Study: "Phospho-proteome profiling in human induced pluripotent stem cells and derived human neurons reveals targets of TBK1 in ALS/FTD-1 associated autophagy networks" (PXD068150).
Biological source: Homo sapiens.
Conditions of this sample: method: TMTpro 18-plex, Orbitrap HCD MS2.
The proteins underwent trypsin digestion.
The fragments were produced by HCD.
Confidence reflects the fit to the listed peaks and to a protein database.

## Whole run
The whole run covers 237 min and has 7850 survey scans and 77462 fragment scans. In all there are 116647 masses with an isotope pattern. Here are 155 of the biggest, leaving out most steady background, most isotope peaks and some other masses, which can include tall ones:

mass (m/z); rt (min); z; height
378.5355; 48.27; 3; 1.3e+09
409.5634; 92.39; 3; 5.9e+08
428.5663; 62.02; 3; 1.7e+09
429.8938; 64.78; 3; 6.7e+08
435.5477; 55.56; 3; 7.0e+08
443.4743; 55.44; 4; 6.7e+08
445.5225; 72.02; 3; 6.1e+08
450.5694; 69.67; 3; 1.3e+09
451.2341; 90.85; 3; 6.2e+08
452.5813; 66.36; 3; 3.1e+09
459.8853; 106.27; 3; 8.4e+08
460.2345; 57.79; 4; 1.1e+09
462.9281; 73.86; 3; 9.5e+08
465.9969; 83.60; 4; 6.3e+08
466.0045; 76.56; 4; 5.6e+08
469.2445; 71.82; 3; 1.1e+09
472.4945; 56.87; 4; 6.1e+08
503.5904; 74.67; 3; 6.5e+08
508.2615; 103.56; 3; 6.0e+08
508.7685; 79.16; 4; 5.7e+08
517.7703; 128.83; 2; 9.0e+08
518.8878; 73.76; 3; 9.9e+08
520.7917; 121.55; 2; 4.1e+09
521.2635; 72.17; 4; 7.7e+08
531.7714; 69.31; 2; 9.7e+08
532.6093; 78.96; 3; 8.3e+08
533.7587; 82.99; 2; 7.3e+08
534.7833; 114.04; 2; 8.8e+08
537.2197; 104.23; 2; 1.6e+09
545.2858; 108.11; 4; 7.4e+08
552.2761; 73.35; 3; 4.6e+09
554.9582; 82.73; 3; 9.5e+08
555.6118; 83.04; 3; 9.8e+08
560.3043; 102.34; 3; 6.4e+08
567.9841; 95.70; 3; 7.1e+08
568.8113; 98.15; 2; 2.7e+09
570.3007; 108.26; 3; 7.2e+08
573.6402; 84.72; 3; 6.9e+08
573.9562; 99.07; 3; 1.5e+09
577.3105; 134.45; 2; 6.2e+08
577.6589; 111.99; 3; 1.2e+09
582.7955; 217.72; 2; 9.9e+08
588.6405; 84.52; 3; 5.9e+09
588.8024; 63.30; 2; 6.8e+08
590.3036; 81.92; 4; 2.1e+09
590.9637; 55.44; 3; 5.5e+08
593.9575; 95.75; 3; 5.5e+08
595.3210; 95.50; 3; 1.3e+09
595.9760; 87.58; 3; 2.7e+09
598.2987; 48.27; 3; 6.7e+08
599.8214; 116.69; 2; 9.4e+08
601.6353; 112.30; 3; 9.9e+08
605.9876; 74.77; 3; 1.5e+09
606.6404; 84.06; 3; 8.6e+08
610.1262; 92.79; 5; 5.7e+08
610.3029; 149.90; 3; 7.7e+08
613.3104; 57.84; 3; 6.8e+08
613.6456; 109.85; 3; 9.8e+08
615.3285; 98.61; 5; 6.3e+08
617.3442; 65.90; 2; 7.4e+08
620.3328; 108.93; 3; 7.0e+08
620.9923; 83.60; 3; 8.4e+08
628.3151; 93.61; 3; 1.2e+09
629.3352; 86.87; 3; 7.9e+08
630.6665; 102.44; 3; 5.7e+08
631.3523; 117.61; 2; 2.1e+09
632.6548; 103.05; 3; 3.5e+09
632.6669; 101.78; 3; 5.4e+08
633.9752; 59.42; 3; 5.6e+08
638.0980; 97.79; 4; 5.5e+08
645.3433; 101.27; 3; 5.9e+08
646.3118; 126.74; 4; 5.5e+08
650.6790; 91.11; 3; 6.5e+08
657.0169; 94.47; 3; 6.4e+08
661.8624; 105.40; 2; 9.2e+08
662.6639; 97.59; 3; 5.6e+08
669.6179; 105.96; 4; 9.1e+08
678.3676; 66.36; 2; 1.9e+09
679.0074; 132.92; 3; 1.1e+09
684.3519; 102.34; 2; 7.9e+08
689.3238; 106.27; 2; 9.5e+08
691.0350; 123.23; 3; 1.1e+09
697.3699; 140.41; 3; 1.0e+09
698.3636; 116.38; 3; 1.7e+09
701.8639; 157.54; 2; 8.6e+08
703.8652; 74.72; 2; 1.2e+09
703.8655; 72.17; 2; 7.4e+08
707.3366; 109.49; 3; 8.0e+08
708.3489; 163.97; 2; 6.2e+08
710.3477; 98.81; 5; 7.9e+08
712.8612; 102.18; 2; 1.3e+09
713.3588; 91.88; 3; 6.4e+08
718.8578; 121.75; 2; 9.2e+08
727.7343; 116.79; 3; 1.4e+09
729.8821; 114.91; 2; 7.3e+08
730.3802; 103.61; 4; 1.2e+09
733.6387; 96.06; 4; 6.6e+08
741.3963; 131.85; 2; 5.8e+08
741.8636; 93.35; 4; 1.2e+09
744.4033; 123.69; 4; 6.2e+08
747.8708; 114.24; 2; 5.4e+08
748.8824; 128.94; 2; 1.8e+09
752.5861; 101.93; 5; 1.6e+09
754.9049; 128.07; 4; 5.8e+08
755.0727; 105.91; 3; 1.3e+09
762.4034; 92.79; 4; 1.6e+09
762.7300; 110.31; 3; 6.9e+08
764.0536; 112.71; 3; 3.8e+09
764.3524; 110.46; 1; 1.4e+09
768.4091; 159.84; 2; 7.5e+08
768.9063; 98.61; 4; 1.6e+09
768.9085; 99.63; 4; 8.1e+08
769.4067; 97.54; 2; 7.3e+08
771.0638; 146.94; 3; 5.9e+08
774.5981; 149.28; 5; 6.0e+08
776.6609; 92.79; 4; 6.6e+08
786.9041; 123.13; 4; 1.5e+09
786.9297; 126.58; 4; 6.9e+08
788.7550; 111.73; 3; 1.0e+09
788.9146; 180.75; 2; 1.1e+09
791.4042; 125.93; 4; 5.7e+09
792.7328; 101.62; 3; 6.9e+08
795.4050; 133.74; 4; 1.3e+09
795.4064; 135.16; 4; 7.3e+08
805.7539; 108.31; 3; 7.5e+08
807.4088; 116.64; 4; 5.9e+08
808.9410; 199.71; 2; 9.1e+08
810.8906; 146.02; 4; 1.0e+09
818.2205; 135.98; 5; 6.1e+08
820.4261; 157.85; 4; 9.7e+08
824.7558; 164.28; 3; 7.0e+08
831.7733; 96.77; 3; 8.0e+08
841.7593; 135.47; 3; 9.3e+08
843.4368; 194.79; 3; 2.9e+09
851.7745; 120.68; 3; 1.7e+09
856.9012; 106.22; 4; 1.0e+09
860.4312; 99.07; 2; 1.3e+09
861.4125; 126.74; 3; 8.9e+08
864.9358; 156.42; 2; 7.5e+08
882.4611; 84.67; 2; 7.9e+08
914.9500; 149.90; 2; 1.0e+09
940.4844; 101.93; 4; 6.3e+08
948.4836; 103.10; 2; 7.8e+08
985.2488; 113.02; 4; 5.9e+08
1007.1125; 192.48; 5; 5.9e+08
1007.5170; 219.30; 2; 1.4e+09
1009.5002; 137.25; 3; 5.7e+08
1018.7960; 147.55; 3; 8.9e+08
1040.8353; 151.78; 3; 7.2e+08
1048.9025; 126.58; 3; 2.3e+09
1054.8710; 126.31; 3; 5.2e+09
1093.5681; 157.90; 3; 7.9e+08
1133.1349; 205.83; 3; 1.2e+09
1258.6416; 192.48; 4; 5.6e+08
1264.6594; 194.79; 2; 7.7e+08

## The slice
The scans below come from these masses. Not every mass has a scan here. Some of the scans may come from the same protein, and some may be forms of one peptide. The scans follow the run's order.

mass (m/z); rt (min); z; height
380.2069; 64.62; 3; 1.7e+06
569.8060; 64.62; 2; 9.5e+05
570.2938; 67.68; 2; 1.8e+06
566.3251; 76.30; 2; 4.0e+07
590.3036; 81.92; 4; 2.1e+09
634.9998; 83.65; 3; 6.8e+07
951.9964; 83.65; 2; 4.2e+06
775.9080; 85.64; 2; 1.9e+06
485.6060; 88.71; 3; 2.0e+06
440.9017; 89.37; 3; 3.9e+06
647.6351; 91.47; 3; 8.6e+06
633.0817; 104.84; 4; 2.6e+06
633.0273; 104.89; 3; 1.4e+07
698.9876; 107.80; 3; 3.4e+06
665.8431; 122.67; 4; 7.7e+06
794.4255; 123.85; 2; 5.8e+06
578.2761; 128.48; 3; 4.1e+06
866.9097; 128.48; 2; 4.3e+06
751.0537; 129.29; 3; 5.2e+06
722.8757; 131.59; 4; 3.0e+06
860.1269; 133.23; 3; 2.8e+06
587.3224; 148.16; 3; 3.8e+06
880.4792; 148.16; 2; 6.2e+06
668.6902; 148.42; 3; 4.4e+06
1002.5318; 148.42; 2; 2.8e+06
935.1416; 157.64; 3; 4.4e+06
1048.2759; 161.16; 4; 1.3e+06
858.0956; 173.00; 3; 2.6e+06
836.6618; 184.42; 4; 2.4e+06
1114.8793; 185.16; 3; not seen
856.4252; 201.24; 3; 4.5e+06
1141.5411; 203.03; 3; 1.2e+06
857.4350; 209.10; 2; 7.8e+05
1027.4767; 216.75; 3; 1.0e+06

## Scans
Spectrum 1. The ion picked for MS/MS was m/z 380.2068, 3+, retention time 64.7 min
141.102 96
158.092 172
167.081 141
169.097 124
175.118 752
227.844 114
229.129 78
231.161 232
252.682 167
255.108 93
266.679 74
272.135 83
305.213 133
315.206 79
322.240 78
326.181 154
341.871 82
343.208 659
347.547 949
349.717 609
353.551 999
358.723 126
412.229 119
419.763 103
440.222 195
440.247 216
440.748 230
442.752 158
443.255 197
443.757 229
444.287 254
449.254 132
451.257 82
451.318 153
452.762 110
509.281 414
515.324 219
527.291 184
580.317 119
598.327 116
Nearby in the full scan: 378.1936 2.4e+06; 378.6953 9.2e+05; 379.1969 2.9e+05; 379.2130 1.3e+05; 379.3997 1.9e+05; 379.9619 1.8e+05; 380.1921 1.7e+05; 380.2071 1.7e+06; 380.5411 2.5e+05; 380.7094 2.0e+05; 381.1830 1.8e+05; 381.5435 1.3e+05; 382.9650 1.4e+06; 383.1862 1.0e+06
Assignment: [+304.2071]-ARPS[+79.9663]PAR 95%
Protein: Glutamate receptor ionotropic, kainate 4 (GRIK4, Q16099)
Fragment matches: internal-PA-CO 141.102, y1-NH3 158.092, internal-PA 169.097, y1 175.118, y2-NH3 229.129, b2 2+ 266.679, whole tag 305.213, b3 2+ 315.206, y3-NH3 326.181, y3 343.208, parent-H3PO4 3+ 347.547, b4-H3PO4 2+ 349.717, y4-H3PO4 412.229, y5-H3PO4 509.281, b2-NH3 515.324

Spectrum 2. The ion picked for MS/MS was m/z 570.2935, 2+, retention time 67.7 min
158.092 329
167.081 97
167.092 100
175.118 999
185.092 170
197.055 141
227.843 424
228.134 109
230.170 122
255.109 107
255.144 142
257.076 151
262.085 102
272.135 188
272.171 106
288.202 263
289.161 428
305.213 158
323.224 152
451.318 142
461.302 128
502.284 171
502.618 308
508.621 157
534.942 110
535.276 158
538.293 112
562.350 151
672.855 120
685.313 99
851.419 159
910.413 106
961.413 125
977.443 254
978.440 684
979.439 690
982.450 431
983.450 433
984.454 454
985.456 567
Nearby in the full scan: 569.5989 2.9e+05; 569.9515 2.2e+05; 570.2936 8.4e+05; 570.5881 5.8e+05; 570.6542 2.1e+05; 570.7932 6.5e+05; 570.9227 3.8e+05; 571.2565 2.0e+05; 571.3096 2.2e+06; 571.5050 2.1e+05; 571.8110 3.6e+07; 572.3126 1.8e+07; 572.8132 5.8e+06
Assignment: [+304.2071]-GVTC[+57.0215]ENR 98%
Protein: Ribosomal biogenesis protein LAS1L (LAS1L, Q9Y4W2)
Fragment matches: y1-NH3 158.092, y1 175.118, y2-NH3 272.135, y2 289.161, whole tag 305.213, b2 461.302, b3 562.350, b5 851.419

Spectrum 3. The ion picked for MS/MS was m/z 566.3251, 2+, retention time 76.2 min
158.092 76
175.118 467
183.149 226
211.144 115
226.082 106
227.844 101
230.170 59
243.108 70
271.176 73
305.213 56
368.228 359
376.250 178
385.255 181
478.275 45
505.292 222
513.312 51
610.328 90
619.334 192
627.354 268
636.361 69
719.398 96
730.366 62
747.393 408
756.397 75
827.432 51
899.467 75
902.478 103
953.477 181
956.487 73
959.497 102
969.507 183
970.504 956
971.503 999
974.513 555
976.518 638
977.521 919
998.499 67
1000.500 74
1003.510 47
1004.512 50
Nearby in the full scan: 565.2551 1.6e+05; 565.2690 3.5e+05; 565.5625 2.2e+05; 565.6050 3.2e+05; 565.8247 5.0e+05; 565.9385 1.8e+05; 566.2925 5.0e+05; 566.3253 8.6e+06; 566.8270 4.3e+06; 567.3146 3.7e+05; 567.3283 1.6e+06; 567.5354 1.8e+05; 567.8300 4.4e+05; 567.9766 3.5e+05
Assignment: [+304.2071]-AENQPIR 99%
Protein: Leucine-rich PPR motif-containing protein, mitochondrial (LRPPRC, P42704)
Fragment matches: y1-NH3 158.092, y1 175.118, y2-NH3 271.176, whole tag 305.213, y3-NH3 368.228, b1 376.250, y3 385.255, b2 505.292, y4 513.312, y5-NH3 610.328, b3 619.334, y5 627.354, a4 719.398, b4-NH3 730.366, b4 747.393, y6 756.397

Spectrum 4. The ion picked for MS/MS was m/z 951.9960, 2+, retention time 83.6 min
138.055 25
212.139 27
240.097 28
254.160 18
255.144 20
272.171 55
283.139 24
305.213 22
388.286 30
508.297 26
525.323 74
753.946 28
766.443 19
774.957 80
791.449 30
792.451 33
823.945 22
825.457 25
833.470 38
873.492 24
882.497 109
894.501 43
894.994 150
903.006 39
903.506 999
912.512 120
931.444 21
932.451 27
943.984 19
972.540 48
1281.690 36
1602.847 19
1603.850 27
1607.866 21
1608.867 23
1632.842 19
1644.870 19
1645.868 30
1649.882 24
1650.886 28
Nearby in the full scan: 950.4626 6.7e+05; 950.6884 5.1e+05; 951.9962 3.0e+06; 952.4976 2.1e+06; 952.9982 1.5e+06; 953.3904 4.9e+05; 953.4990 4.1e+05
Assignment: [+42.0106]-SQPGQK[+304.2071]PAAS[+79.9663]PRPR 90%
Protein: Isoform 5 of Calpastatin (CAST, P20810-5)
Fragment matches: b2-H2O 240.097, y2-H2O 254.160, y2-NH3 255.144, y2 272.171, whole tag 305.213, y4-NH3 508.297, y4 525.323, y8-H3PO4 833.470, parent-H3PO4 2+ 903.006, y8 931.444, b6 972.540, y12 1645.868

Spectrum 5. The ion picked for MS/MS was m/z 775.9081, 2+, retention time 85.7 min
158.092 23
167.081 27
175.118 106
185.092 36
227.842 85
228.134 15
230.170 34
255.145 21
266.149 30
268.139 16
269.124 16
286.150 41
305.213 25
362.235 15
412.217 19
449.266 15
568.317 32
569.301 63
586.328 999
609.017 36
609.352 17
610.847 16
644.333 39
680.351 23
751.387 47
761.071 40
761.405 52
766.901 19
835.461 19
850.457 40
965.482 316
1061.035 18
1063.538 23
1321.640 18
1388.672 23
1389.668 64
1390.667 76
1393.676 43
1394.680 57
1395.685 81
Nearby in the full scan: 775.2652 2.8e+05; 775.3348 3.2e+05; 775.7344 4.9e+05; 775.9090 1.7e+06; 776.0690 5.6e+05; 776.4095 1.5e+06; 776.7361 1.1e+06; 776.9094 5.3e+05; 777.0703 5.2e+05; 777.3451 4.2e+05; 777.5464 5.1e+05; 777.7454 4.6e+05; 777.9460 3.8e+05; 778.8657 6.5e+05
Assignment: [+304.2071]-GSSSGAVDPSVQR 99%
Protein: Sterol regulatory element-binding protein 2 (SREBF2, Q12772)
Fragment matches: y1-NH3 158.092, internal-PS-H2O 167.081, y1 175.118, internal-PS 185.092, internal-VQ 228.134, y2-NH3 286.150, whole tag 305.213, b1 362.235, internal-PSVQ 412.217, b2 449.266, y5-H2O 568.317, y5-NH3 569.301, y5 586.328, b5 680.351, b6 751.387, parent-H2O 2+ 766.901, b7 850.457, b8 965.482

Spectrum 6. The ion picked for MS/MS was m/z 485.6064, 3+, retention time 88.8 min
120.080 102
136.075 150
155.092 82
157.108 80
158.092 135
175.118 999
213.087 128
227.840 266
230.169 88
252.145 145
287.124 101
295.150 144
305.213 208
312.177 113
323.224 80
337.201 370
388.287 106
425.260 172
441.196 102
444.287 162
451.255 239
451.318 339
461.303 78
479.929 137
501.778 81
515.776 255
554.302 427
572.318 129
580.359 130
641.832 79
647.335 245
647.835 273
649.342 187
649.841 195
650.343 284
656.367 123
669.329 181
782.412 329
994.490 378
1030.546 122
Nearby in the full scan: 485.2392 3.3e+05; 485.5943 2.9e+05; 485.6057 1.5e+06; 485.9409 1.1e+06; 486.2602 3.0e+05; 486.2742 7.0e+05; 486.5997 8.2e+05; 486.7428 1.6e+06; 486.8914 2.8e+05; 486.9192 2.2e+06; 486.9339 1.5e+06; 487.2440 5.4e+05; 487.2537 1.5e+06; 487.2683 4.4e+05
Assignment: [+304.2071]-RPDLDEIHR 99%
Protein: Zinc finger protein 593 (ZNF593, O00488)
Fragment matches: y1-H2O 157.108, y1-NH3 158.092, y1 175.118, internal-PD 213.087, y2-NH3 295.150, whole tag 305.213, y2 312.177, b3 2+ 337.201, y3 425.260, internal-PDLD 441.196, b5 2+ 451.255, parent-NH3 3+ 479.929, b6 2+ 515.776, y4 554.302, b7 2+ 572.318, b3-NH3 656.367, y5 669.329, y6 782.412, y8 994.490, b6 1030.546

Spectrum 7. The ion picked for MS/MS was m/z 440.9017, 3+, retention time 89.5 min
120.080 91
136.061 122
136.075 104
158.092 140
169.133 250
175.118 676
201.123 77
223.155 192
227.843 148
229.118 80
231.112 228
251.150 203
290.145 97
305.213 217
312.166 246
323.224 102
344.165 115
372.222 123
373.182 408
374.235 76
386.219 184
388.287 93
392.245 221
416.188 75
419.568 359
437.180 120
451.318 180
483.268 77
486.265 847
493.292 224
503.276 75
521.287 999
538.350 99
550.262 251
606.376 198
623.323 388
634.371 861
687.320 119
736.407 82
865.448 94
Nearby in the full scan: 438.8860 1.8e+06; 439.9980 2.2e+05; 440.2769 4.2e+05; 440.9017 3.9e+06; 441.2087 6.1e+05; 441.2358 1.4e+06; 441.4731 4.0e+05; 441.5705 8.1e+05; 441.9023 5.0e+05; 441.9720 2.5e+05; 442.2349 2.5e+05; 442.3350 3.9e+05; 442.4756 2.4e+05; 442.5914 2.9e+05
Assignment: [+304.2071]-SELHLM[+15.9949]DR 99%
Protein: Leucine-rich PPR motif-containing protein, mitochondrial (LRPPRC, P42704)
Fragment matches: y1-NH3 158.092, y1 175.118, internal-LH-CO 223.155, internal-LH 251.150, y2 290.145, whole tag 305.213, y5-CH4SO 2+ 312.166, y5 2+ 344.165, y3-CH4SO 373.182, b4 2+ 386.219, b1 392.245, parent-CH4SO 3+ 419.568, y3 437.180, y4-CH4SO 486.265, a2 493.292, b2-H2O 503.276, b2 521.287, y4 550.262, a3 606.376, y5-CH4SO 623.323, b3 634.371, y5 687.320, y6-CH4SO 736.407, y7-CH4SO 865.448

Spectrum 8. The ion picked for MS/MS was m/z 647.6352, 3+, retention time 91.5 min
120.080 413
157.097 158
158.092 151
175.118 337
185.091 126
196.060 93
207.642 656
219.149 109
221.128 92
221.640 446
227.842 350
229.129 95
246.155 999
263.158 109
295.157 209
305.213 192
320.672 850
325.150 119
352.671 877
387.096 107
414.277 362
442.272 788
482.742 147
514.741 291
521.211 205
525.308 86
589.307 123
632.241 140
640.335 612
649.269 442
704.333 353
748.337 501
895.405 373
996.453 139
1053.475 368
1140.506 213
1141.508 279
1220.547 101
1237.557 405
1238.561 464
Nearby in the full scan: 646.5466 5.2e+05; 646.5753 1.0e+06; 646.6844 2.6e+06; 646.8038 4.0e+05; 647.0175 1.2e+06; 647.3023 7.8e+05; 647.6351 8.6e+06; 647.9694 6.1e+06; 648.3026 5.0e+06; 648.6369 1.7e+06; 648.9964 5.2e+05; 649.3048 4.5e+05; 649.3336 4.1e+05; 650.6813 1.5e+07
Assignment: none found

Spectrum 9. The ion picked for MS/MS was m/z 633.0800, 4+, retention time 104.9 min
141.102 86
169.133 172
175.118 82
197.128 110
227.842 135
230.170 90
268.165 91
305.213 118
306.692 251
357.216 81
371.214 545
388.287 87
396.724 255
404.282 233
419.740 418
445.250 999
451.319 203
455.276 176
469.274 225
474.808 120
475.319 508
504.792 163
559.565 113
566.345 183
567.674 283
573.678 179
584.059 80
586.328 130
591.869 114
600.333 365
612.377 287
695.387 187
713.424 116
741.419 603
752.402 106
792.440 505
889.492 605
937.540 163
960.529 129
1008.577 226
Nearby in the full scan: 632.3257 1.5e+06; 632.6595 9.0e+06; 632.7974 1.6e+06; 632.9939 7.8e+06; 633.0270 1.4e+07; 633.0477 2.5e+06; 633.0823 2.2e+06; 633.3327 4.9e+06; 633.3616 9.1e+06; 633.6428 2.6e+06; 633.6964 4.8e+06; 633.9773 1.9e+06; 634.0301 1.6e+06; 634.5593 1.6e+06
Assignment: [+304.2071]-VAHEPVAPPEDK[+304.2071]ESESEA 90%
Protein: Phosphatidate cytidylyltransferase 2 (CDS2, O95674)
Fragment matches: internal-PVA 268.165, whole tag 305.213, b3 2+ 306.692, b4 2+ 371.214, b1 404.282, b5 2+ 419.740, b6 2+ 469.274, b2 475.319, b7 2+ 504.792, b3 612.377, a4 713.424, b4 741.419, b6 937.540, b7 1008.577

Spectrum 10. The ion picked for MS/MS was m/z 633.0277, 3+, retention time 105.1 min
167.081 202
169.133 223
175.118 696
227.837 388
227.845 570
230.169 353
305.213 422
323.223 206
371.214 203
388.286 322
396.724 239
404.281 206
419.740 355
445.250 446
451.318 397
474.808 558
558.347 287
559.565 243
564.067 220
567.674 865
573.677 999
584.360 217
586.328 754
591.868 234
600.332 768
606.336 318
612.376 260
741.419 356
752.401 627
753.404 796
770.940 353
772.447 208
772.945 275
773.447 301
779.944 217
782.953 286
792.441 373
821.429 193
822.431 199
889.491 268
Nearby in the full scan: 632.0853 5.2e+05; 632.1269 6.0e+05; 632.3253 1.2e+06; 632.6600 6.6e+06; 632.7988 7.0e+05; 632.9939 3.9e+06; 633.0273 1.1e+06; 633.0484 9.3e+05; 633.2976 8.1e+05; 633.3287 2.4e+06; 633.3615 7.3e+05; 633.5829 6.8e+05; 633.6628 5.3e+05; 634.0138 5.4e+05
Against scan 9, the neutral mass is about 632.23 Da lighter. Recurring here: scan 9's b1, b3, b4, b4 2+ and b5 2+.
Assignment: [+304.2071]-VAHEPVAPPEDK[+304.2071] 99%
Protein: Phosphatidate cytidylyltransferase 2 (CDS2, O95674)
Fragment matches: whole tag 305.213, b4 2+ 371.214, y4 2+ 396.724, b1 404.281, b5 2+ 419.740, y5 2+ 445.250, y1 451.318, b3 612.376, b4 741.419, y4 792.441, y5 889.491

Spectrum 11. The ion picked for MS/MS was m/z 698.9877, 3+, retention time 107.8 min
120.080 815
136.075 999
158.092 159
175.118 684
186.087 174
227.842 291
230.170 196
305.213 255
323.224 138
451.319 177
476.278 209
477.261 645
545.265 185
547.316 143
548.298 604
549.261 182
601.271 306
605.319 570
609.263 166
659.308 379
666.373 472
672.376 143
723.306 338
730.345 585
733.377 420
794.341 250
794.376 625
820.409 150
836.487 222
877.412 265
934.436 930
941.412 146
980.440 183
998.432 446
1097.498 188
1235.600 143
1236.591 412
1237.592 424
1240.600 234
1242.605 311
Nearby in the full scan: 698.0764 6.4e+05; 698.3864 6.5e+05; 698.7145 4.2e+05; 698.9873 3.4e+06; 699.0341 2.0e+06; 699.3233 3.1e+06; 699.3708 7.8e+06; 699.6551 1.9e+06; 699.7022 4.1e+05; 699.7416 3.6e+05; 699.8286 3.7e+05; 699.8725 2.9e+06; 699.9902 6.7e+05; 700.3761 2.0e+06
Assignment: [+304.2071]-GN[+0.9840]AGQSNYGFANSAM[+15.9949]ER 95%
Protein: Fatty acid synthase (FASN, P49327)
Fragment matches: imm F 120.080, imm Y 136.075, y1-NH3 158.092, y1 175.118, internal-GQ 186.087, whole tag 305.213, b2 477.261, y5-CH4SO 545.265, b3 548.298, b4 605.319, y5 609.263, y6-CH4SO 659.308, y6 723.306, y7-CH4SO 730.345, b5 733.377, y7 794.341, b6 820.409, y8-CH4SO 877.412, y9-CH4SO 934.436, y8 941.412, y9 998.432, y10-CH4SO 1097.498

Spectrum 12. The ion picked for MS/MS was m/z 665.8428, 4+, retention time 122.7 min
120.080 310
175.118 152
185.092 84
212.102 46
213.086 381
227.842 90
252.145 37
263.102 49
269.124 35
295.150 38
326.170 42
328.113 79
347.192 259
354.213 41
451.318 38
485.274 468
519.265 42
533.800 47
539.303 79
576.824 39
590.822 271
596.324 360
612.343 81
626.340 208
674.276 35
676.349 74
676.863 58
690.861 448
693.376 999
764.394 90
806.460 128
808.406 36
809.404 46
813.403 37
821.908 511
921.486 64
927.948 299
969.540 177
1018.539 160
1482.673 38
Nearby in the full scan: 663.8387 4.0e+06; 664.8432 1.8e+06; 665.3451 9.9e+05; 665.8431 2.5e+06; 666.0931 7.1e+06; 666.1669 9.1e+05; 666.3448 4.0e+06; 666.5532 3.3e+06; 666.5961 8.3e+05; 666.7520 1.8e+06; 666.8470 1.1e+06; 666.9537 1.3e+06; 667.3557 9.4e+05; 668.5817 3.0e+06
Assignment: [+304.2071]-ARPQPDPNAEFDPDLPGGGLHR 99%
Protein: Zinc finger protein 593 (ZNF593, O00488)
Fragment matches: imm F 120.080, y1 175.118, internal-PD-CO 185.092, internal-PN 212.102, internal-PD 213.086, internal-FD 263.102, internal-PGGG 269.124, y2-NH3 295.150, internal-PDL 326.170, internal-DPD 328.113, y7 2+ 347.192, b6 2+ 485.274, internal-PGGGLH 519.265, b7 2+ 533.800, y5 539.303, b8 2+ 590.822, y6 596.324, b9 2+ 626.340, internal-PNAEFD 674.276, y7-NH3 676.349, b10 2+ 690.861, y7 693.376, b11 2+ 764.394, y8 806.460, b12 2+ 821.908, y9 921.486, b14 2+ 927.948, b6 969.540, y10 1018.539

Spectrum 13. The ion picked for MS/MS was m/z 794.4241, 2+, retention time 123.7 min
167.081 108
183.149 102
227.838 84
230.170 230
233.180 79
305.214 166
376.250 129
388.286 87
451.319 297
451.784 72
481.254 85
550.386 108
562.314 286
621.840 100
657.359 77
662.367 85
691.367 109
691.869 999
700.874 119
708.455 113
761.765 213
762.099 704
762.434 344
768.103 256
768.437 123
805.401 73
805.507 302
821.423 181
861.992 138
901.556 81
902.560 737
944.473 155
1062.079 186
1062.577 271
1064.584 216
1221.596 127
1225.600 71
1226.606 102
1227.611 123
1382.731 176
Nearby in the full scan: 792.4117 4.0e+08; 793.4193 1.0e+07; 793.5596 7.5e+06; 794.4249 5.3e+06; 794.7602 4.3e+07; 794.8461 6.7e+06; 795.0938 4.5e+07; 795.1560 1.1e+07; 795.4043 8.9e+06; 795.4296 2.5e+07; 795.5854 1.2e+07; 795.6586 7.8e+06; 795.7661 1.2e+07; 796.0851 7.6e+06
Assignment: unidentified

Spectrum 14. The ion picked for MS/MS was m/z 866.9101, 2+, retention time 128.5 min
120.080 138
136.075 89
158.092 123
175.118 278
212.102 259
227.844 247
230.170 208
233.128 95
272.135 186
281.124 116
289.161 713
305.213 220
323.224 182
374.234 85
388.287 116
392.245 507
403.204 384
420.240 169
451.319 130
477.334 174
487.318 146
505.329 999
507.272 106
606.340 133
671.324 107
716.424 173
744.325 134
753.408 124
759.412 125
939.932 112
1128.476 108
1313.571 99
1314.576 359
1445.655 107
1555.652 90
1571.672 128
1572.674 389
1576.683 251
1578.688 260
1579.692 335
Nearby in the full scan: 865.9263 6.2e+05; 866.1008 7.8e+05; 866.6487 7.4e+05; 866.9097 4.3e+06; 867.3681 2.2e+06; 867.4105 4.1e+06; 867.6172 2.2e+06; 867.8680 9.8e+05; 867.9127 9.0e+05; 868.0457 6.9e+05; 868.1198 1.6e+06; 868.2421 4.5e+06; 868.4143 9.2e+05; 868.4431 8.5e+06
Assignment: [+304.2071]-DSVFLSC[+57.0215]SEDNR 99%
Protein: Methylosome protein WDR77 (WDR77, Q9BQA1)
Fragment matches: imm F 120.080, y1-NH3 158.092, y1 175.118, y2-NH3 272.135, y2 289.161, whole tag 305.213, a1 392.245, b1 420.240, b2 507.272, b3 606.340, b4 753.408, y11 1313.571

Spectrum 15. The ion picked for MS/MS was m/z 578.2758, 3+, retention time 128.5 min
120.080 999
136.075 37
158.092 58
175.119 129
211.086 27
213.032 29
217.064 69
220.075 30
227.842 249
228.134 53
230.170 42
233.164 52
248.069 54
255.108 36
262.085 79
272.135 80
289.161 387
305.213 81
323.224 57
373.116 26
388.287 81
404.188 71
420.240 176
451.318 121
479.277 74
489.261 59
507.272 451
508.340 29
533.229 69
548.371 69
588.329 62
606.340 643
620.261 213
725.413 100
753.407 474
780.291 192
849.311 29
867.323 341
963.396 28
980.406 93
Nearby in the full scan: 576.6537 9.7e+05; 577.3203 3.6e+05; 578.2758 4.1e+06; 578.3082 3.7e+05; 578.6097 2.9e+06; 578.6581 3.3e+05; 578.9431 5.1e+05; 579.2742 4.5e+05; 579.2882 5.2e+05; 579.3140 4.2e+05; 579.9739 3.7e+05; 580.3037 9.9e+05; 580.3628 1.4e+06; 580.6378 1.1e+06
Same neutral mass as scan 14, in a different charge state and at about the same time. Shared peaks include scan 14's b1, b2, b3, b4, y1 and y2.
Assignment: [+304.2071]-DSVFLSC[+57.0215]SEDNR 99%
Protein: Methylosome protein WDR77 (WDR77, Q9BQA1)
Fragment matches: imm F 120.080, y1-NH3 158.092, y1 175.119, internal-SC[+57.0215]-CO 220.075, internal-SC[+57.0215] 248.069, y2-NH3 272.135, y2 289.161, whole tag 305.213, y3 404.188, b1 420.240, a2 479.277, b2-H2O 489.261, b2 507.272, y4 533.229, b3-H2O 588.329, b3 606.340, y5 620.261, a4 725.413, b4 753.407, y6 780.291, y7-H2O 849.311, y7 867.323, y8 980.406

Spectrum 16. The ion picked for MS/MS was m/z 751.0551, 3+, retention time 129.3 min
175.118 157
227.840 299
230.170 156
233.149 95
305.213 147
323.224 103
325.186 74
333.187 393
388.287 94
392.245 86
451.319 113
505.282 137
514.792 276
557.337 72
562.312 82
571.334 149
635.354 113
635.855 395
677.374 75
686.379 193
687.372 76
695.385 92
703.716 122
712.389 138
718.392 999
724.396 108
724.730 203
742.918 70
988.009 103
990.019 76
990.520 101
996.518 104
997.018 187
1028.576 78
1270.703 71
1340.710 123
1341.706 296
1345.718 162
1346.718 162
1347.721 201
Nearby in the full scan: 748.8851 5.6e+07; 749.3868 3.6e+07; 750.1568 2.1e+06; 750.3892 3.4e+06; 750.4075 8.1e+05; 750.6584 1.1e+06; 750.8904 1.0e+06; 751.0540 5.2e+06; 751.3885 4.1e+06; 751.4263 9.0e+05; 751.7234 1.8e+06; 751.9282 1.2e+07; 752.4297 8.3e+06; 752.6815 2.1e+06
Assignment: [+304.2071]-SIS[+79.9663]TSGPLDK[+304.2071]EDTGR 35%; else [+304.2071]-SISTS[+79.9663]GPLDK[+304.2071]EDTGR 30%; else [+304.2071]-SIST[+79.9663]SGPLDK[+304.2071]EDTGR 20%
Protein: C-myc promoter-binding protein (DENND4A, Q7Z401)
Fragment matches for the leading candidate: y1 175.118, whole tag 305.213, y3 333.187, b1 392.245, y6 2+ 505.282, internal-DK[+304.2071]E 677.374, y10-H2O 2+ 687.372, parent-H3PO4 3+ 718.392, b14-H3PO4 2+ 990.019, b14-H3PO4 2+ iso1 990.520

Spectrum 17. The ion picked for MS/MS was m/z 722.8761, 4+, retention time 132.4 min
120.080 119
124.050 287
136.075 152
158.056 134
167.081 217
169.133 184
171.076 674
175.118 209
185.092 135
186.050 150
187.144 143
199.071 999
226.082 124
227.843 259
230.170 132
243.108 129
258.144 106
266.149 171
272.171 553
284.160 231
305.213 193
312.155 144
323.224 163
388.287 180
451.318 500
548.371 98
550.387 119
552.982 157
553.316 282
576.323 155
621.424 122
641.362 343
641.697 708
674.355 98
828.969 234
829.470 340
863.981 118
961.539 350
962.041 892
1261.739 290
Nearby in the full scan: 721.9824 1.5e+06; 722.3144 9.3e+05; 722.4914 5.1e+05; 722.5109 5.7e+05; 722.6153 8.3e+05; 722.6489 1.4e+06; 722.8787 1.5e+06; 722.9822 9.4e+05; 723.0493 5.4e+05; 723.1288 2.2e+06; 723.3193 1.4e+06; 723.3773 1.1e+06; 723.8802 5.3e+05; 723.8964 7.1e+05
Assignment: none found

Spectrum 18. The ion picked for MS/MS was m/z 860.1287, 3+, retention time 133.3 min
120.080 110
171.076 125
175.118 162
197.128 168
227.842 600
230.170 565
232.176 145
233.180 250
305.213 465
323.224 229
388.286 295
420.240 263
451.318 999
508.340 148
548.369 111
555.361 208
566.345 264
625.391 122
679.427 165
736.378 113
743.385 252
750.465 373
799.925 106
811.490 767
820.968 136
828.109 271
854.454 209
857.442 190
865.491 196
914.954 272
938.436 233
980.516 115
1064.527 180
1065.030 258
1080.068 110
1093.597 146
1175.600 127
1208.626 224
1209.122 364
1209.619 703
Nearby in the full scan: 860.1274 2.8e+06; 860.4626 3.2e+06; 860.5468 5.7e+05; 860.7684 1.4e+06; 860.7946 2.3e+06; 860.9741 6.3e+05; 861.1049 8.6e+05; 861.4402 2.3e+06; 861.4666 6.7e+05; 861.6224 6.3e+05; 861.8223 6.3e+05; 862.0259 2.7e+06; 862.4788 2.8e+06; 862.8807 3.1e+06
Assignment: [+304.2071]-DTSQSDK[+304.2071]DLDDALDK[+304.2071] 99%
Protein: Isoform 5 of Calpastatin (CAST, P20810-5) (or a close relative)
Fragment matches: whole tag 305.213, b1 420.240, y1 451.318, y2 566.345, y3 679.427, b4 736.378, b8 2+ 743.385, y4 750.465, b9 2+ 799.925, y9 2+ 820.968, parent-NH3 3+ 854.454, b10 2+ 857.442, y5 865.491, b11 2+ 914.954, b6 938.436, y6 980.516, b14 2+ 1064.527, b14 2+ iso1 1065.030, y14 2+ 1080.068, y7 1093.597, y8 1208.626

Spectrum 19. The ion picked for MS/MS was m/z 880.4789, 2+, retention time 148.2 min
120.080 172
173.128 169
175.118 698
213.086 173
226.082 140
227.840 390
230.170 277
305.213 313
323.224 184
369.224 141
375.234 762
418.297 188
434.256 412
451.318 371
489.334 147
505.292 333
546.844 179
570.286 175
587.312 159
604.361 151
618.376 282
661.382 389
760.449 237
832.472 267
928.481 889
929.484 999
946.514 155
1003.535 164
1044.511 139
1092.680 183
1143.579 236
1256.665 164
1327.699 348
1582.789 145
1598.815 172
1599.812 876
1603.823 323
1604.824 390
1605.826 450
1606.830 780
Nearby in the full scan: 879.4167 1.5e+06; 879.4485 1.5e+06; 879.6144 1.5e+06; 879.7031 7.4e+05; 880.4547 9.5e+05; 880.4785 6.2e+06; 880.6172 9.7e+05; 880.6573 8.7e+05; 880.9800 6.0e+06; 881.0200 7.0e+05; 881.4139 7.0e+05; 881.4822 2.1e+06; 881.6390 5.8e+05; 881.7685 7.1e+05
Assignment: [+304.2071]-EAIVDGGINPDSLR 99%
Protein: Fatty acid synthase (FASN, P49327)
Fragment matches: y1 175.118, whole tag 305.213, y3 375.234, b1 434.256, b2 505.292, y5-NH3 570.286, y5 587.312, b3 618.376, b5 832.472, y9 928.481, y9 iso1 929.484, b7 946.514

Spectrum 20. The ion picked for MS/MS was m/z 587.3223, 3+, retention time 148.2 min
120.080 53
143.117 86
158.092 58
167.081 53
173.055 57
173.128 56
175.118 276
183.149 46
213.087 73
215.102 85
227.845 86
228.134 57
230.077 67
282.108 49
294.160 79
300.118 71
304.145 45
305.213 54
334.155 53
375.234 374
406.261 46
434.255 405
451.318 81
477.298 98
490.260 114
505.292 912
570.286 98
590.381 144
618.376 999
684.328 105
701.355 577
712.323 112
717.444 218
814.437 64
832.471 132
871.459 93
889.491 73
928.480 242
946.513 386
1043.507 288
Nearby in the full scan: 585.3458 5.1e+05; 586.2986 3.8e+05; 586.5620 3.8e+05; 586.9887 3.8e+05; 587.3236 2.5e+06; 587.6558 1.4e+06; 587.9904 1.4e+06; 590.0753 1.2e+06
Same neutral mass as scan 19, at another charge and at about the same time. Shared peaks include that scan's b1, b2, b3, b5, b7, y1, y3 and y9.
Assignment: [+304.2071]-EAIVDGGINPDSLR 99%
Protein: Fatty acid synthase (FASN, P49327)
Fragment matches: y1-NH3 158.092, internal-DG 173.055, y1 175.118, internal-PD 213.087, internal-VD 215.102, internal-IN 228.134, internal-DGG 230.077, internal-PDS-H2O 282.108, y5 2+ 294.160, internal-PDS 300.118, whole tag 305.213, y3 375.234, a1 406.261, b1 434.255, a2 477.298, y4 490.260, b2 505.292, y5-NH3 570.286, a3 590.381, b3 618.376, y6-NH3 684.328, y6 701.355, b4 717.444, y7 814.437, b5 832.471, y8 871.459, b6 889.491, y9 928.480, b7 946.513, y10 1043.507

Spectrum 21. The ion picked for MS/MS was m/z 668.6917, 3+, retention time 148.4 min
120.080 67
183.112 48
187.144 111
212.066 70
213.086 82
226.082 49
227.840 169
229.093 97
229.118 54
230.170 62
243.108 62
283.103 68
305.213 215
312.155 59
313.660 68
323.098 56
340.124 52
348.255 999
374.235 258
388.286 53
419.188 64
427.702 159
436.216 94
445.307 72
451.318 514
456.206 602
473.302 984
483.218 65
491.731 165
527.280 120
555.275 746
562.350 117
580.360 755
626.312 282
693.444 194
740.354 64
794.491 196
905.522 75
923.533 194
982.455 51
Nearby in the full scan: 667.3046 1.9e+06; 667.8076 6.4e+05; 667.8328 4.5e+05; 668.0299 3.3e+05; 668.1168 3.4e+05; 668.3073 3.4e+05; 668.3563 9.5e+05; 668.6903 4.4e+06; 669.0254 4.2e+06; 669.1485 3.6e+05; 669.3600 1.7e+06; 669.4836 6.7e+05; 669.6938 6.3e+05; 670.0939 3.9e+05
Assignment: [+304.2071]-C[+47.9847]VANNQVETLEK[+304.2071] 90%
Protein: Leucine-rich PPR motif-containing protein, mitochondrial (LRPPRC, P42704)
Fragment matches: internal-NN 229.093, internal-VE 229.118, internal-NQ 243.108, whole tag 305.213, y1 451.318, b1 456.206, a2 527.280, b2 555.275, y2-H2O 562.350, y2 580.360, b3 626.312, y3 693.444, b4 740.354, y4 794.491, y5-H2O 905.522, y5 923.533, b6 982.455

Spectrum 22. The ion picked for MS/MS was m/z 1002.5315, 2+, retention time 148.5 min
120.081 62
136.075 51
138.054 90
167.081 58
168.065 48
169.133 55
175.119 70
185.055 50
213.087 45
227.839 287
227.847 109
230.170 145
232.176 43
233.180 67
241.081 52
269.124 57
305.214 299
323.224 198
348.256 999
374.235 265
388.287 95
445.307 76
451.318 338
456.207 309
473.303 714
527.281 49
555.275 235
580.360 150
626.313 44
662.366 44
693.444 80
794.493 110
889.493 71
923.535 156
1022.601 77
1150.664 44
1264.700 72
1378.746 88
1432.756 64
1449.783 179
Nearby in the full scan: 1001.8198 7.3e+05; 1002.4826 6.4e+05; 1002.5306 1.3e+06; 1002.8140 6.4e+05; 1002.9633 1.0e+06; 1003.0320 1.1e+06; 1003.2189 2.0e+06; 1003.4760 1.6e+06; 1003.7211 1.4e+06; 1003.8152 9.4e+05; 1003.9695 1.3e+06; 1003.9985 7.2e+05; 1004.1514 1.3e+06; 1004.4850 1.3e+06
Same neutral mass as scan 21, in a different charge state and at about the same time. Shared peaks include that scan's b1, b2, b3, y1, y2, y3, y4 and y5.
Assignment: [+304.2071]-C[+47.9847]VANNQVETLEK[+304.2071] 90%
Protein: Leucine-rich PPR motif-containing protein, mitochondrial (LRPPRC, P42704)
Fragment matches: whole tag 305.214, y1 451.318, b1 456.207, a2 527.281, b2 555.275, y2 580.360, b3 626.313, y3 693.444, y4 794.493, y5 923.535, y6 1022.601, y7 1150.664, y8 1264.700, y9 1378.746, y10-NH3 1432.756, y10 1449.783

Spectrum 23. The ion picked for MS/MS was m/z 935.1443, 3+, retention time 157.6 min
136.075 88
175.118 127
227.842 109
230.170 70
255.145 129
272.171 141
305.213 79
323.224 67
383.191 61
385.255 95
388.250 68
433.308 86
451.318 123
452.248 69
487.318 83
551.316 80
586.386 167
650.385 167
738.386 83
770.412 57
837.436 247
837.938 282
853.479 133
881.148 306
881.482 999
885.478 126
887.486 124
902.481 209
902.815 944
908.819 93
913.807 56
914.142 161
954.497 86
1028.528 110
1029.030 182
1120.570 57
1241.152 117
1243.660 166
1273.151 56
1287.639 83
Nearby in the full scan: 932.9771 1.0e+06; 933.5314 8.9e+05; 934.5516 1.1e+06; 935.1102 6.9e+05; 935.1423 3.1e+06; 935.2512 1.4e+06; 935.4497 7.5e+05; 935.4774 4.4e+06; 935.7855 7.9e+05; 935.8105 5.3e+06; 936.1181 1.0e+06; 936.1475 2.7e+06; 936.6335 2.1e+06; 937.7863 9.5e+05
Assignment: [+304.2071]-M[+15.9949]VVPGLDGAQIPRDPS[+79.9663]QQELPR 90%
Protein: Fatty acid synthase (FASN, P49327)
Fragment matches: y1 175.118, y2-NH3 255.145, y2 272.171, whole tag 305.213, internal-PGLD 383.191, y3 385.255, b1 452.248, b2-CH4SO 487.318, b2 551.316, b3-CH4SO 586.386, b3 650.385, y6 770.412, y15-H3PO4 2+ 837.436, y15-H3PO4 2+ iso1 837.938, b14 2+ 885.478, parent-H3PO4 3+ 902.481, parent-CH4SO 3+ 913.807, parent-CH4SO 3+ iso1 914.142, y19-H3PO4 2+ 1028.528, y19-H3PO4 2+ iso1 1029.030

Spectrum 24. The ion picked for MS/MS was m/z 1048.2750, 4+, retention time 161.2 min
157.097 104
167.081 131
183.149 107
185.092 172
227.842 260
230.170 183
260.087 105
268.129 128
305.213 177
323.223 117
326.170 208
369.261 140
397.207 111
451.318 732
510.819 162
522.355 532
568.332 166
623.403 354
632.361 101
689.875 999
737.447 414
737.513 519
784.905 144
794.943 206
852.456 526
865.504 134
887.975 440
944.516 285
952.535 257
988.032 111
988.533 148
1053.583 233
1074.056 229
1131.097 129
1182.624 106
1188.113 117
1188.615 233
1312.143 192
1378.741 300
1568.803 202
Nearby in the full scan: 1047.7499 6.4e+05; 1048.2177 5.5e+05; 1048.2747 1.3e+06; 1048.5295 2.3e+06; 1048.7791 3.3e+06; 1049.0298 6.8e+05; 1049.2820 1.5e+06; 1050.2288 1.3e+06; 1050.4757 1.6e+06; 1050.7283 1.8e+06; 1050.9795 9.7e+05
Assignment: [+304.2071]-K[+304.2071]PADDQDPIDALSGDLDSC[+57.0215]PSTTETSQNTAK[+304.2071] 99%
Protein: Isoform 5 of Calpastatin (CAST, P20810-5) (or a close relative)
Fragment matches: internal-PS-CO 157.097, internal-PS-H2O 167.081, internal-PS 185.092, internal-SGD 260.087, whole tag 305.213, internal-DPI 326.170, b1 2+ 369.261, internal-PIDA 397.207, y1 451.318, b4 2+ 510.819, y2 522.355, b5 2+ 568.332, y3 623.403, b6 2+ 632.361, b7 2+ 689.875, y4 737.447, b1 737.513, y12 2+ 784.905, b9 2+ 794.943, b10 2+ 852.456, y5 865.504, b11 2+ 887.975, b12 2+ 944.516, y6 952.535, b13 2+ 988.032, b13 2+ iso1 988.533, y7 1053.583, b15 2+ 1074.056, y8 1182.624, b17 2+ 1188.113, b17 2+ iso1 1188.615, b7 1378.741, y12 1568.803

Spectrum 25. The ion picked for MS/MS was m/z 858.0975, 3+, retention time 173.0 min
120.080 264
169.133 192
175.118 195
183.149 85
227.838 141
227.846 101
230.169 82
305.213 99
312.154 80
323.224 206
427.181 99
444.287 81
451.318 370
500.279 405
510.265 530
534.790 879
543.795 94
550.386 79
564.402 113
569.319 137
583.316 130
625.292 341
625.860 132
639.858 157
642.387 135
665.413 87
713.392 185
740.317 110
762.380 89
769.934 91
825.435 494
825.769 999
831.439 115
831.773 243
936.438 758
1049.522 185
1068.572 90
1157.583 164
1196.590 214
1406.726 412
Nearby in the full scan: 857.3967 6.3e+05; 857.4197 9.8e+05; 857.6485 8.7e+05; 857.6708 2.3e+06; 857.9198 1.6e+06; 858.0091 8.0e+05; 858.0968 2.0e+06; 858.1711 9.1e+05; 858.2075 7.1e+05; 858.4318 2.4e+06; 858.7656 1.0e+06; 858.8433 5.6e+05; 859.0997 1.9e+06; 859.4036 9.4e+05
Assignment: [+304.2071]-RPTPQDS[+79.9663]PIFLPVDDTSFR 99%
Protein: Fatty acid synthase (FASN, P49327)
Fragment matches: imm F 120.080, y1 175.118, whole tag 305.213, internal-PVD 312.154, internal-PVDD 427.181, b6 2+ 500.279, y4 510.265, b7-H3PO4 2+ 534.790, b8-H3PO4 2+ 583.316, y5 625.292, b9-H3PO4 2+ 639.858, b3-NH3 642.387, b10-H3PO4 2+ 713.392, y6 740.317, b10 2+ 762.380, b11-H3PO4 2+ 769.934, parent-H3PO4 3+ 825.435, parent-H3PO4 3+ iso1 825.769, y8 936.438, y9 1049.522, b7-H3PO4 1068.572, y10 1196.590, y12 1406.726

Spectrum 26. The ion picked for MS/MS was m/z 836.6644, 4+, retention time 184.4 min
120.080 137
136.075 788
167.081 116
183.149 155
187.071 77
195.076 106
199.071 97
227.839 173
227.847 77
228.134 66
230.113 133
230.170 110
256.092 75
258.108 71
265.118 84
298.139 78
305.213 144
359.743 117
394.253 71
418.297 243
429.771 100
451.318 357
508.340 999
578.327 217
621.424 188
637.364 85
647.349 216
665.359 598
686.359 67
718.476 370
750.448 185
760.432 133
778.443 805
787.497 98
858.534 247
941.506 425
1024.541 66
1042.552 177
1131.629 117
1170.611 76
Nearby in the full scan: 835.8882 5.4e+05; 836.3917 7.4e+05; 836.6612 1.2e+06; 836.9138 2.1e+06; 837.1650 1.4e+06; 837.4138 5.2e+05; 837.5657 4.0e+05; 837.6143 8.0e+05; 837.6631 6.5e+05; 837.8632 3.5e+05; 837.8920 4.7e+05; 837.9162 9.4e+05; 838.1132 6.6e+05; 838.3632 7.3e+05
Assignment: [+304.2071]-IC[+57.0215]SIYTQSGENSLVQEGSEAS[+79.9663]PIGK[+304.2071] as its M+1 isotope 75%; else [+304.2071]-IC[+57.0215]SIYTQSGEN[+0.9840]SLVQEGSEAS[+79.9663]PIGK[+304.2071] 15%
Protein: Ribosomal biogenesis protein LAS1L (LAS1L, Q9Y4W2)
Fragment matches for the leading candidate: imm Y 136.075, internal-GE 187.071, internal-VQ 228.134, internal-TQ 230.113, internal-QE 258.108, internal-YT 265.118, whole tag 305.213, y4 2+ 359.743, y5-H3PO4 2+ 394.253, b1 418.297, y6-H3PO4 2+ 429.771, y1 451.318, y2 508.340, b2 578.327, y3 621.424, a3 637.364, b3-H2O 647.349, b3 665.359, y4 718.476, a4 750.448, b4-H2O 760.432, b4 778.443, y5-H3PO4 787.497, y6-H3PO4 858.534, b5 941.506, b6-H2O 1024.541, b6 1042.552, y9-H3PO4 1131.629, b7 1170.611

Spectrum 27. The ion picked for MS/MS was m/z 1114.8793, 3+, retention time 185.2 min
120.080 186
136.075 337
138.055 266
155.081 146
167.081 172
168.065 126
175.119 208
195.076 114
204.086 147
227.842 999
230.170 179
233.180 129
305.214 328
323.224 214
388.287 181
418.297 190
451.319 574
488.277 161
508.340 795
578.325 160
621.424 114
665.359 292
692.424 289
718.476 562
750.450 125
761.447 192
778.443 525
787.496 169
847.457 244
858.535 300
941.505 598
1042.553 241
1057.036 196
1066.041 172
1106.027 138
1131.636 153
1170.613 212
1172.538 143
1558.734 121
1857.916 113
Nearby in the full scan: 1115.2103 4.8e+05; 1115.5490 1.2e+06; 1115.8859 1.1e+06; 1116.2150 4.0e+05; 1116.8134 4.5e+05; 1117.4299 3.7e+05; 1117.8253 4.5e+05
Assignment: [+304.2071]-IC[+57.0215]SIYTQSGENSLVQEGSEAS[+79.9663]PIGK[+304.2071] 90%
Protein: Ribosomal biogenesis protein LAS1L (LAS1L, Q9Y4W2)
Fragment matches: imm Y 136.075, whole tag 305.214, b1 418.297, y1 451.319, y2 508.340, b2 578.325, y3 621.424, b3 665.359, y4 718.476, a4 750.450, b4 778.443, y5-H3PO4 787.496, y6-H3PO4 858.535, b5 941.505, b6 1042.553, y9-H3PO4 1131.636, b7 1170.613

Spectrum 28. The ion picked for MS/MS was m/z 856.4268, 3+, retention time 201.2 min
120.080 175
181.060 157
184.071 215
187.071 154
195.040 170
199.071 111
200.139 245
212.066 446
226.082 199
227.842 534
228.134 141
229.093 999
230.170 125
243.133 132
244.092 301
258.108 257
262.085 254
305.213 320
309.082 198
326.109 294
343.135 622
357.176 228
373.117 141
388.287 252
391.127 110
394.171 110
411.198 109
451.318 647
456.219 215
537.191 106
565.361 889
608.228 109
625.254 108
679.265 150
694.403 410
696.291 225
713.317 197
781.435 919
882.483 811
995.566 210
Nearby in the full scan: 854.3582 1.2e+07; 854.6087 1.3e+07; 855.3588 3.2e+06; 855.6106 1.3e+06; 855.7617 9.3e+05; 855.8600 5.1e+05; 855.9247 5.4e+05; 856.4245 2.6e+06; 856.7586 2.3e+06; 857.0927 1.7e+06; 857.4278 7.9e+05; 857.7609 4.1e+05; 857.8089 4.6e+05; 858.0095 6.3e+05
Assignment: NNNIDAAIENIENM[+15.9949]LTSENK[+304.2071] 99%
Protein: Leucine-rich PPR motif-containing protein, mitochondrial (LRPPRC, P42704)
Fragment matches: internal-DA 187.071, internal-NI-CO 200.139, b2-NH3 212.066, internal-EN-H2O 226.082, internal-NI 228.134, b2 229.093, internal-IE 243.133, internal-EN 244.092, internal-DAA 258.108, internal-NM[+15.9949] 262.085, whole tag 305.213, b3-NH3 326.109, b3 343.135, internal-IEN 357.176, internal-ENM[+15.9949]-H2O 373.117, internal-ENM[+15.9949] 391.127, y1 451.318, b4 456.219, y2 565.361, b6-NH3 625.254, y3 694.403, b7-NH3 696.291, b7 713.317, y4 781.435, y5 882.483, y6 995.566

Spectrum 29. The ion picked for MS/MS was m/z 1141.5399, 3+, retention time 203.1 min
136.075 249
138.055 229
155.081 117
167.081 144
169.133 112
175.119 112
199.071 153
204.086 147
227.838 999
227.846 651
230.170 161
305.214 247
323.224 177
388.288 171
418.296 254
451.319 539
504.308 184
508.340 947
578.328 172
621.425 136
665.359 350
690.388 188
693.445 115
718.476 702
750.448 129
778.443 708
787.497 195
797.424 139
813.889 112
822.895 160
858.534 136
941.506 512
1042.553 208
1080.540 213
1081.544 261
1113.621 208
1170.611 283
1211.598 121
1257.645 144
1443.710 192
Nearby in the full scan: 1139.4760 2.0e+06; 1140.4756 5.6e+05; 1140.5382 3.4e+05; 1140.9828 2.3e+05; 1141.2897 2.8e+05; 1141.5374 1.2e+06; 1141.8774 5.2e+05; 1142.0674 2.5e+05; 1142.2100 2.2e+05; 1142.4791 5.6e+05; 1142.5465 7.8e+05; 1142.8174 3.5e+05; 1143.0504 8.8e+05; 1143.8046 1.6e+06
Relative to scan 27, the neutral mass is about 79.98 Da heavier. The peaks in common include scan 27's b4, b5, b6, b7, y1, y2, y3 and y4.
Assignment: [+304.2071]-IC[+57.0215]SIYTQSGENSLVQEGS[+79.9663]EAS[+79.9663]PIGK[+304.2071] 90%; else [+304.2071]-IC[+57.0215]SIYTQSGENS[+79.9663]LVQEGSEAS[+79.9663]PIGK[+304.2071] 5%
Protein: Ribosomal biogenesis protein LAS1L (LAS1L, Q9Y4W2)
Fragment matches for the leading candidate: imm Y 136.075, whole tag 305.214, b1 418.296, y1 451.319, y2 508.340, b2 578.328, y3 621.425, b3 665.359, y4 718.476, a4 750.448, b4 778.443, y5-H3PO4 787.497, y6-H3PO4 858.534, b5 941.506, b6 1042.553, b7 1170.611, y9-H3PO4 1211.598, b8 1257.645, b10 1443.710

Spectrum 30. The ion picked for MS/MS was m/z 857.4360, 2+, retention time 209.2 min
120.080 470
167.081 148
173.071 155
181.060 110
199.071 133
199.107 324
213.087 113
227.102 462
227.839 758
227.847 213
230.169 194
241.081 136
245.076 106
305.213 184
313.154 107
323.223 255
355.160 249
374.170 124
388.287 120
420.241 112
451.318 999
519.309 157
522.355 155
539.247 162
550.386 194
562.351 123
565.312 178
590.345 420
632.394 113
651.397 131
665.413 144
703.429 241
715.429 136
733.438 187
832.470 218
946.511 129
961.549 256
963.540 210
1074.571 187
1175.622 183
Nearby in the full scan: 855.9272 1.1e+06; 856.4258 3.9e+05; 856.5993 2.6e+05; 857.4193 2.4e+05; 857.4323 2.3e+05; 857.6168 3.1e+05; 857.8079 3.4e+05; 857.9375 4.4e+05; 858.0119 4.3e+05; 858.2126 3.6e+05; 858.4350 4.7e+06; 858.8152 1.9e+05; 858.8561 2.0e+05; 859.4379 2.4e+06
Assignment: [+304.2071]-DGLLENQTPEFF 99%
Protein: Fatty acid synthase (FASN, P49327)
Fragment matches: imm F 120.080, whole tag 305.213, y2 313.154, internal-PEF 374.170, b1 420.241, y4 539.247, a3 562.351, b3 590.345, b4 703.429, b5 832.470, b6 946.511, b7 1074.571, b8 1175.622

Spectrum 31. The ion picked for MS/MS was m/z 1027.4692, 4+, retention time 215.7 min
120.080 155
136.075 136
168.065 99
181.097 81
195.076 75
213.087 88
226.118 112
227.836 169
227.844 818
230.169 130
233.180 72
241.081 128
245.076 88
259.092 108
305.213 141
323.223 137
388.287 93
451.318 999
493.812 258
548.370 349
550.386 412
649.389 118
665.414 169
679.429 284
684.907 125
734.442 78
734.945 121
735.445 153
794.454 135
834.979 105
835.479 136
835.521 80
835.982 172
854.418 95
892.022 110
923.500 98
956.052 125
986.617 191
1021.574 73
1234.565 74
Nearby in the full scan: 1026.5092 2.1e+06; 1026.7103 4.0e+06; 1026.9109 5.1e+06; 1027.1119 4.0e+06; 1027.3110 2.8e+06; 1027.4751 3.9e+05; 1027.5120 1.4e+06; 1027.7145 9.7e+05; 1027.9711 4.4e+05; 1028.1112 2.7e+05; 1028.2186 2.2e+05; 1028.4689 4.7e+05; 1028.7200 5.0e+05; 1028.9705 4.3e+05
Assignment: none found

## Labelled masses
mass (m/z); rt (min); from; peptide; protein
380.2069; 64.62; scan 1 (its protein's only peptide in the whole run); [+304.2071]-ARPS[+79.9663]PAR; GRIK4 (rests on one peptide)
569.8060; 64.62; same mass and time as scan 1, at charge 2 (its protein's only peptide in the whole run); [+304.2071]-ARPS[+79.9663]PAR; GRIK4 (rests on one peptide)
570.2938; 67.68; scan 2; [+304.2071]-GVTC[+57.0215]ENR; LAS1L
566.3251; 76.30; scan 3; [+304.2071]-AENQPIR; LRPPRC
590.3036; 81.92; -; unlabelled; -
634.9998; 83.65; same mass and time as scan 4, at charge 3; [+42.0106]-SQPGQK[+304.2071]PAAS[+79.9663]PRPR; CAST
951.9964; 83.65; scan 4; [+42.0106]-SQPGQK[+304.2071]PAAS[+79.9663]PRPR; CAST
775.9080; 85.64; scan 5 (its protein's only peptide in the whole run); [+304.2071]-GSSSGAVDPSVQR; SREBF2 (rests on one peptide)
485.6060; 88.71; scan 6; [+304.2071]-RPDLDEIHR; ZNF593
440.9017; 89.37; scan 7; [+304.2071]-SELHLM[+15.9949]DR; LRPPRC
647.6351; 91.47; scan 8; unlabelled; -
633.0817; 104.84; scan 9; [+304.2071]-VAHEPVAPPEDK[+304.2071]ESESEA; CDS2
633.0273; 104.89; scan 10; [+304.2071]-VAHEPVAPPEDK[+304.2071]; CDS2
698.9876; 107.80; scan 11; [+304.2071]-GN[+0.9840]AGQSNYGFANSAM[+15.9949]ER; FASN
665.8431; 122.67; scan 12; [+304.2071]-ARPQPDPNAEFDPDLPGGGLHR; ZNF593
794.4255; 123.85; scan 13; unlabelled; -
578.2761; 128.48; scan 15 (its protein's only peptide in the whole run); [+304.2071]-DSVFLSC[+57.0215]SEDNR; WDR77 (rests on one peptide)
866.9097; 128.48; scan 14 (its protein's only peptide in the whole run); [+304.2071]-DSVFLSC[+57.0215]SEDNR; WDR77 (rests on one peptide)
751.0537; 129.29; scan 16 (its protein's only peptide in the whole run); [+304.2071]-SIS[+79.9663]TSGPLDK[+304.2071]EDTGR (site uncertain); DENND4A (rests on one peptide)
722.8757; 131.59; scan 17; unlabelled; -
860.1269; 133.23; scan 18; [+304.2071]-DTSQSDK[+304.2071]DLDDALDK[+304.2071]; CAST (or a close relative)
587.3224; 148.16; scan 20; [+304.2071]-EAIVDGGINPDSLR; FASN
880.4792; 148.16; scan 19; [+304.2071]-EAIVDGGINPDSLR; FASN
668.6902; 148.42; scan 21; [+304.2071]-C[+47.9847]VANNQVETLEK[+304.2071]; LRPPRC
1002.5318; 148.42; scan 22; [+304.2071]-C[+47.9847]VANNQVETLEK[+304.2071]; LRPPRC
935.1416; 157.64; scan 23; [+304.2071]-M[+15.9949]VVPGLDGAQIPRDPS[+79.9663]QQELPR; FASN
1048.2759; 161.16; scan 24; [+304.2071]-K[+304.2071]PADDQDPIDALSGDLDSC[+57.0215]PSTTETSQNTAK[+304.2071]; CAST (or a close relative)
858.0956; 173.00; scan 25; [+304.2071]-RPTPQDS[+79.9663]PIFLPVDDTSFR; FASN
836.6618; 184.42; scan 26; [+304.2071]-IC[+57.0215]SIYTQSGENSLVQEGSEAS[+79.9663]PIGK[+304.2071] as its M+1 isotope (uncertain); LAS1L
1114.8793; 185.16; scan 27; [+304.2071]-IC[+57.0215]SIYTQSGENSLVQEGSEAS[+79.9663]PIGK[+304.2071]; LAS1L
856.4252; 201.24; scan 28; NNNIDAAIENIENM[+15.9949]LTSENK[+304.2071]; LRPPRC
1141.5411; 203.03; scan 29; [+304.2071]-IC[+57.0215]SIYTQSGENSLVQEGS[+79.9663]EAS[+79.9663]PIGK[+304.2071] (site uncertain); LAS1L
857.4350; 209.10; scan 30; [+304.2071]-DGLLENQTPEFF; FASN
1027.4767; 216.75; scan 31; unlabelled; -

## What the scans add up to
- Scans 2, 26, 27 and 29: 2 peptides of Ribosomal biogenesis protein LAS1L (LAS1L, Q9Y4W2). These scans cover residues 313-319 and 503-527 of its 734 residues.
- Scans 3, 7, 21, 22 and 28: 4 peptides of Leucine-rich PPR motif-containing protein, mitochondrial (LRPPRC, P42704). These scans cover residues 296-303, 673-679, 930-941 and 1190-1209 of its 1394 residues.
- Scans 4, 18 and 24: 3 peptides of Isoform 5 of Calpastatin (CAST, P20810-5). These scans cover residues 2-15, 607-621 and 691-721 of its 756 residues. 2 of the peptides could also come from a close relative.
- Scans 6 and 12: 2 peptides of Zinc finger protein 593 (ZNF593, O00488). These scans cover residues 25-33 and 41-62 of its 134 residues.
- Scans 9 and 10: 2 peptides of Phosphatidate cytidylyltransferase 2 (CDS2, O95674). These scans cover residues 8-25 of its 445 residues.
- Scans 11, 19, 20, 23, 25 and 30: 5 peptides of Fatty acid synthase (FASN, P49327). These scans cover residues 88-101, 1159-1180, 1405-1423, 1977-1988 and 2027-2043 of its 2511 residues.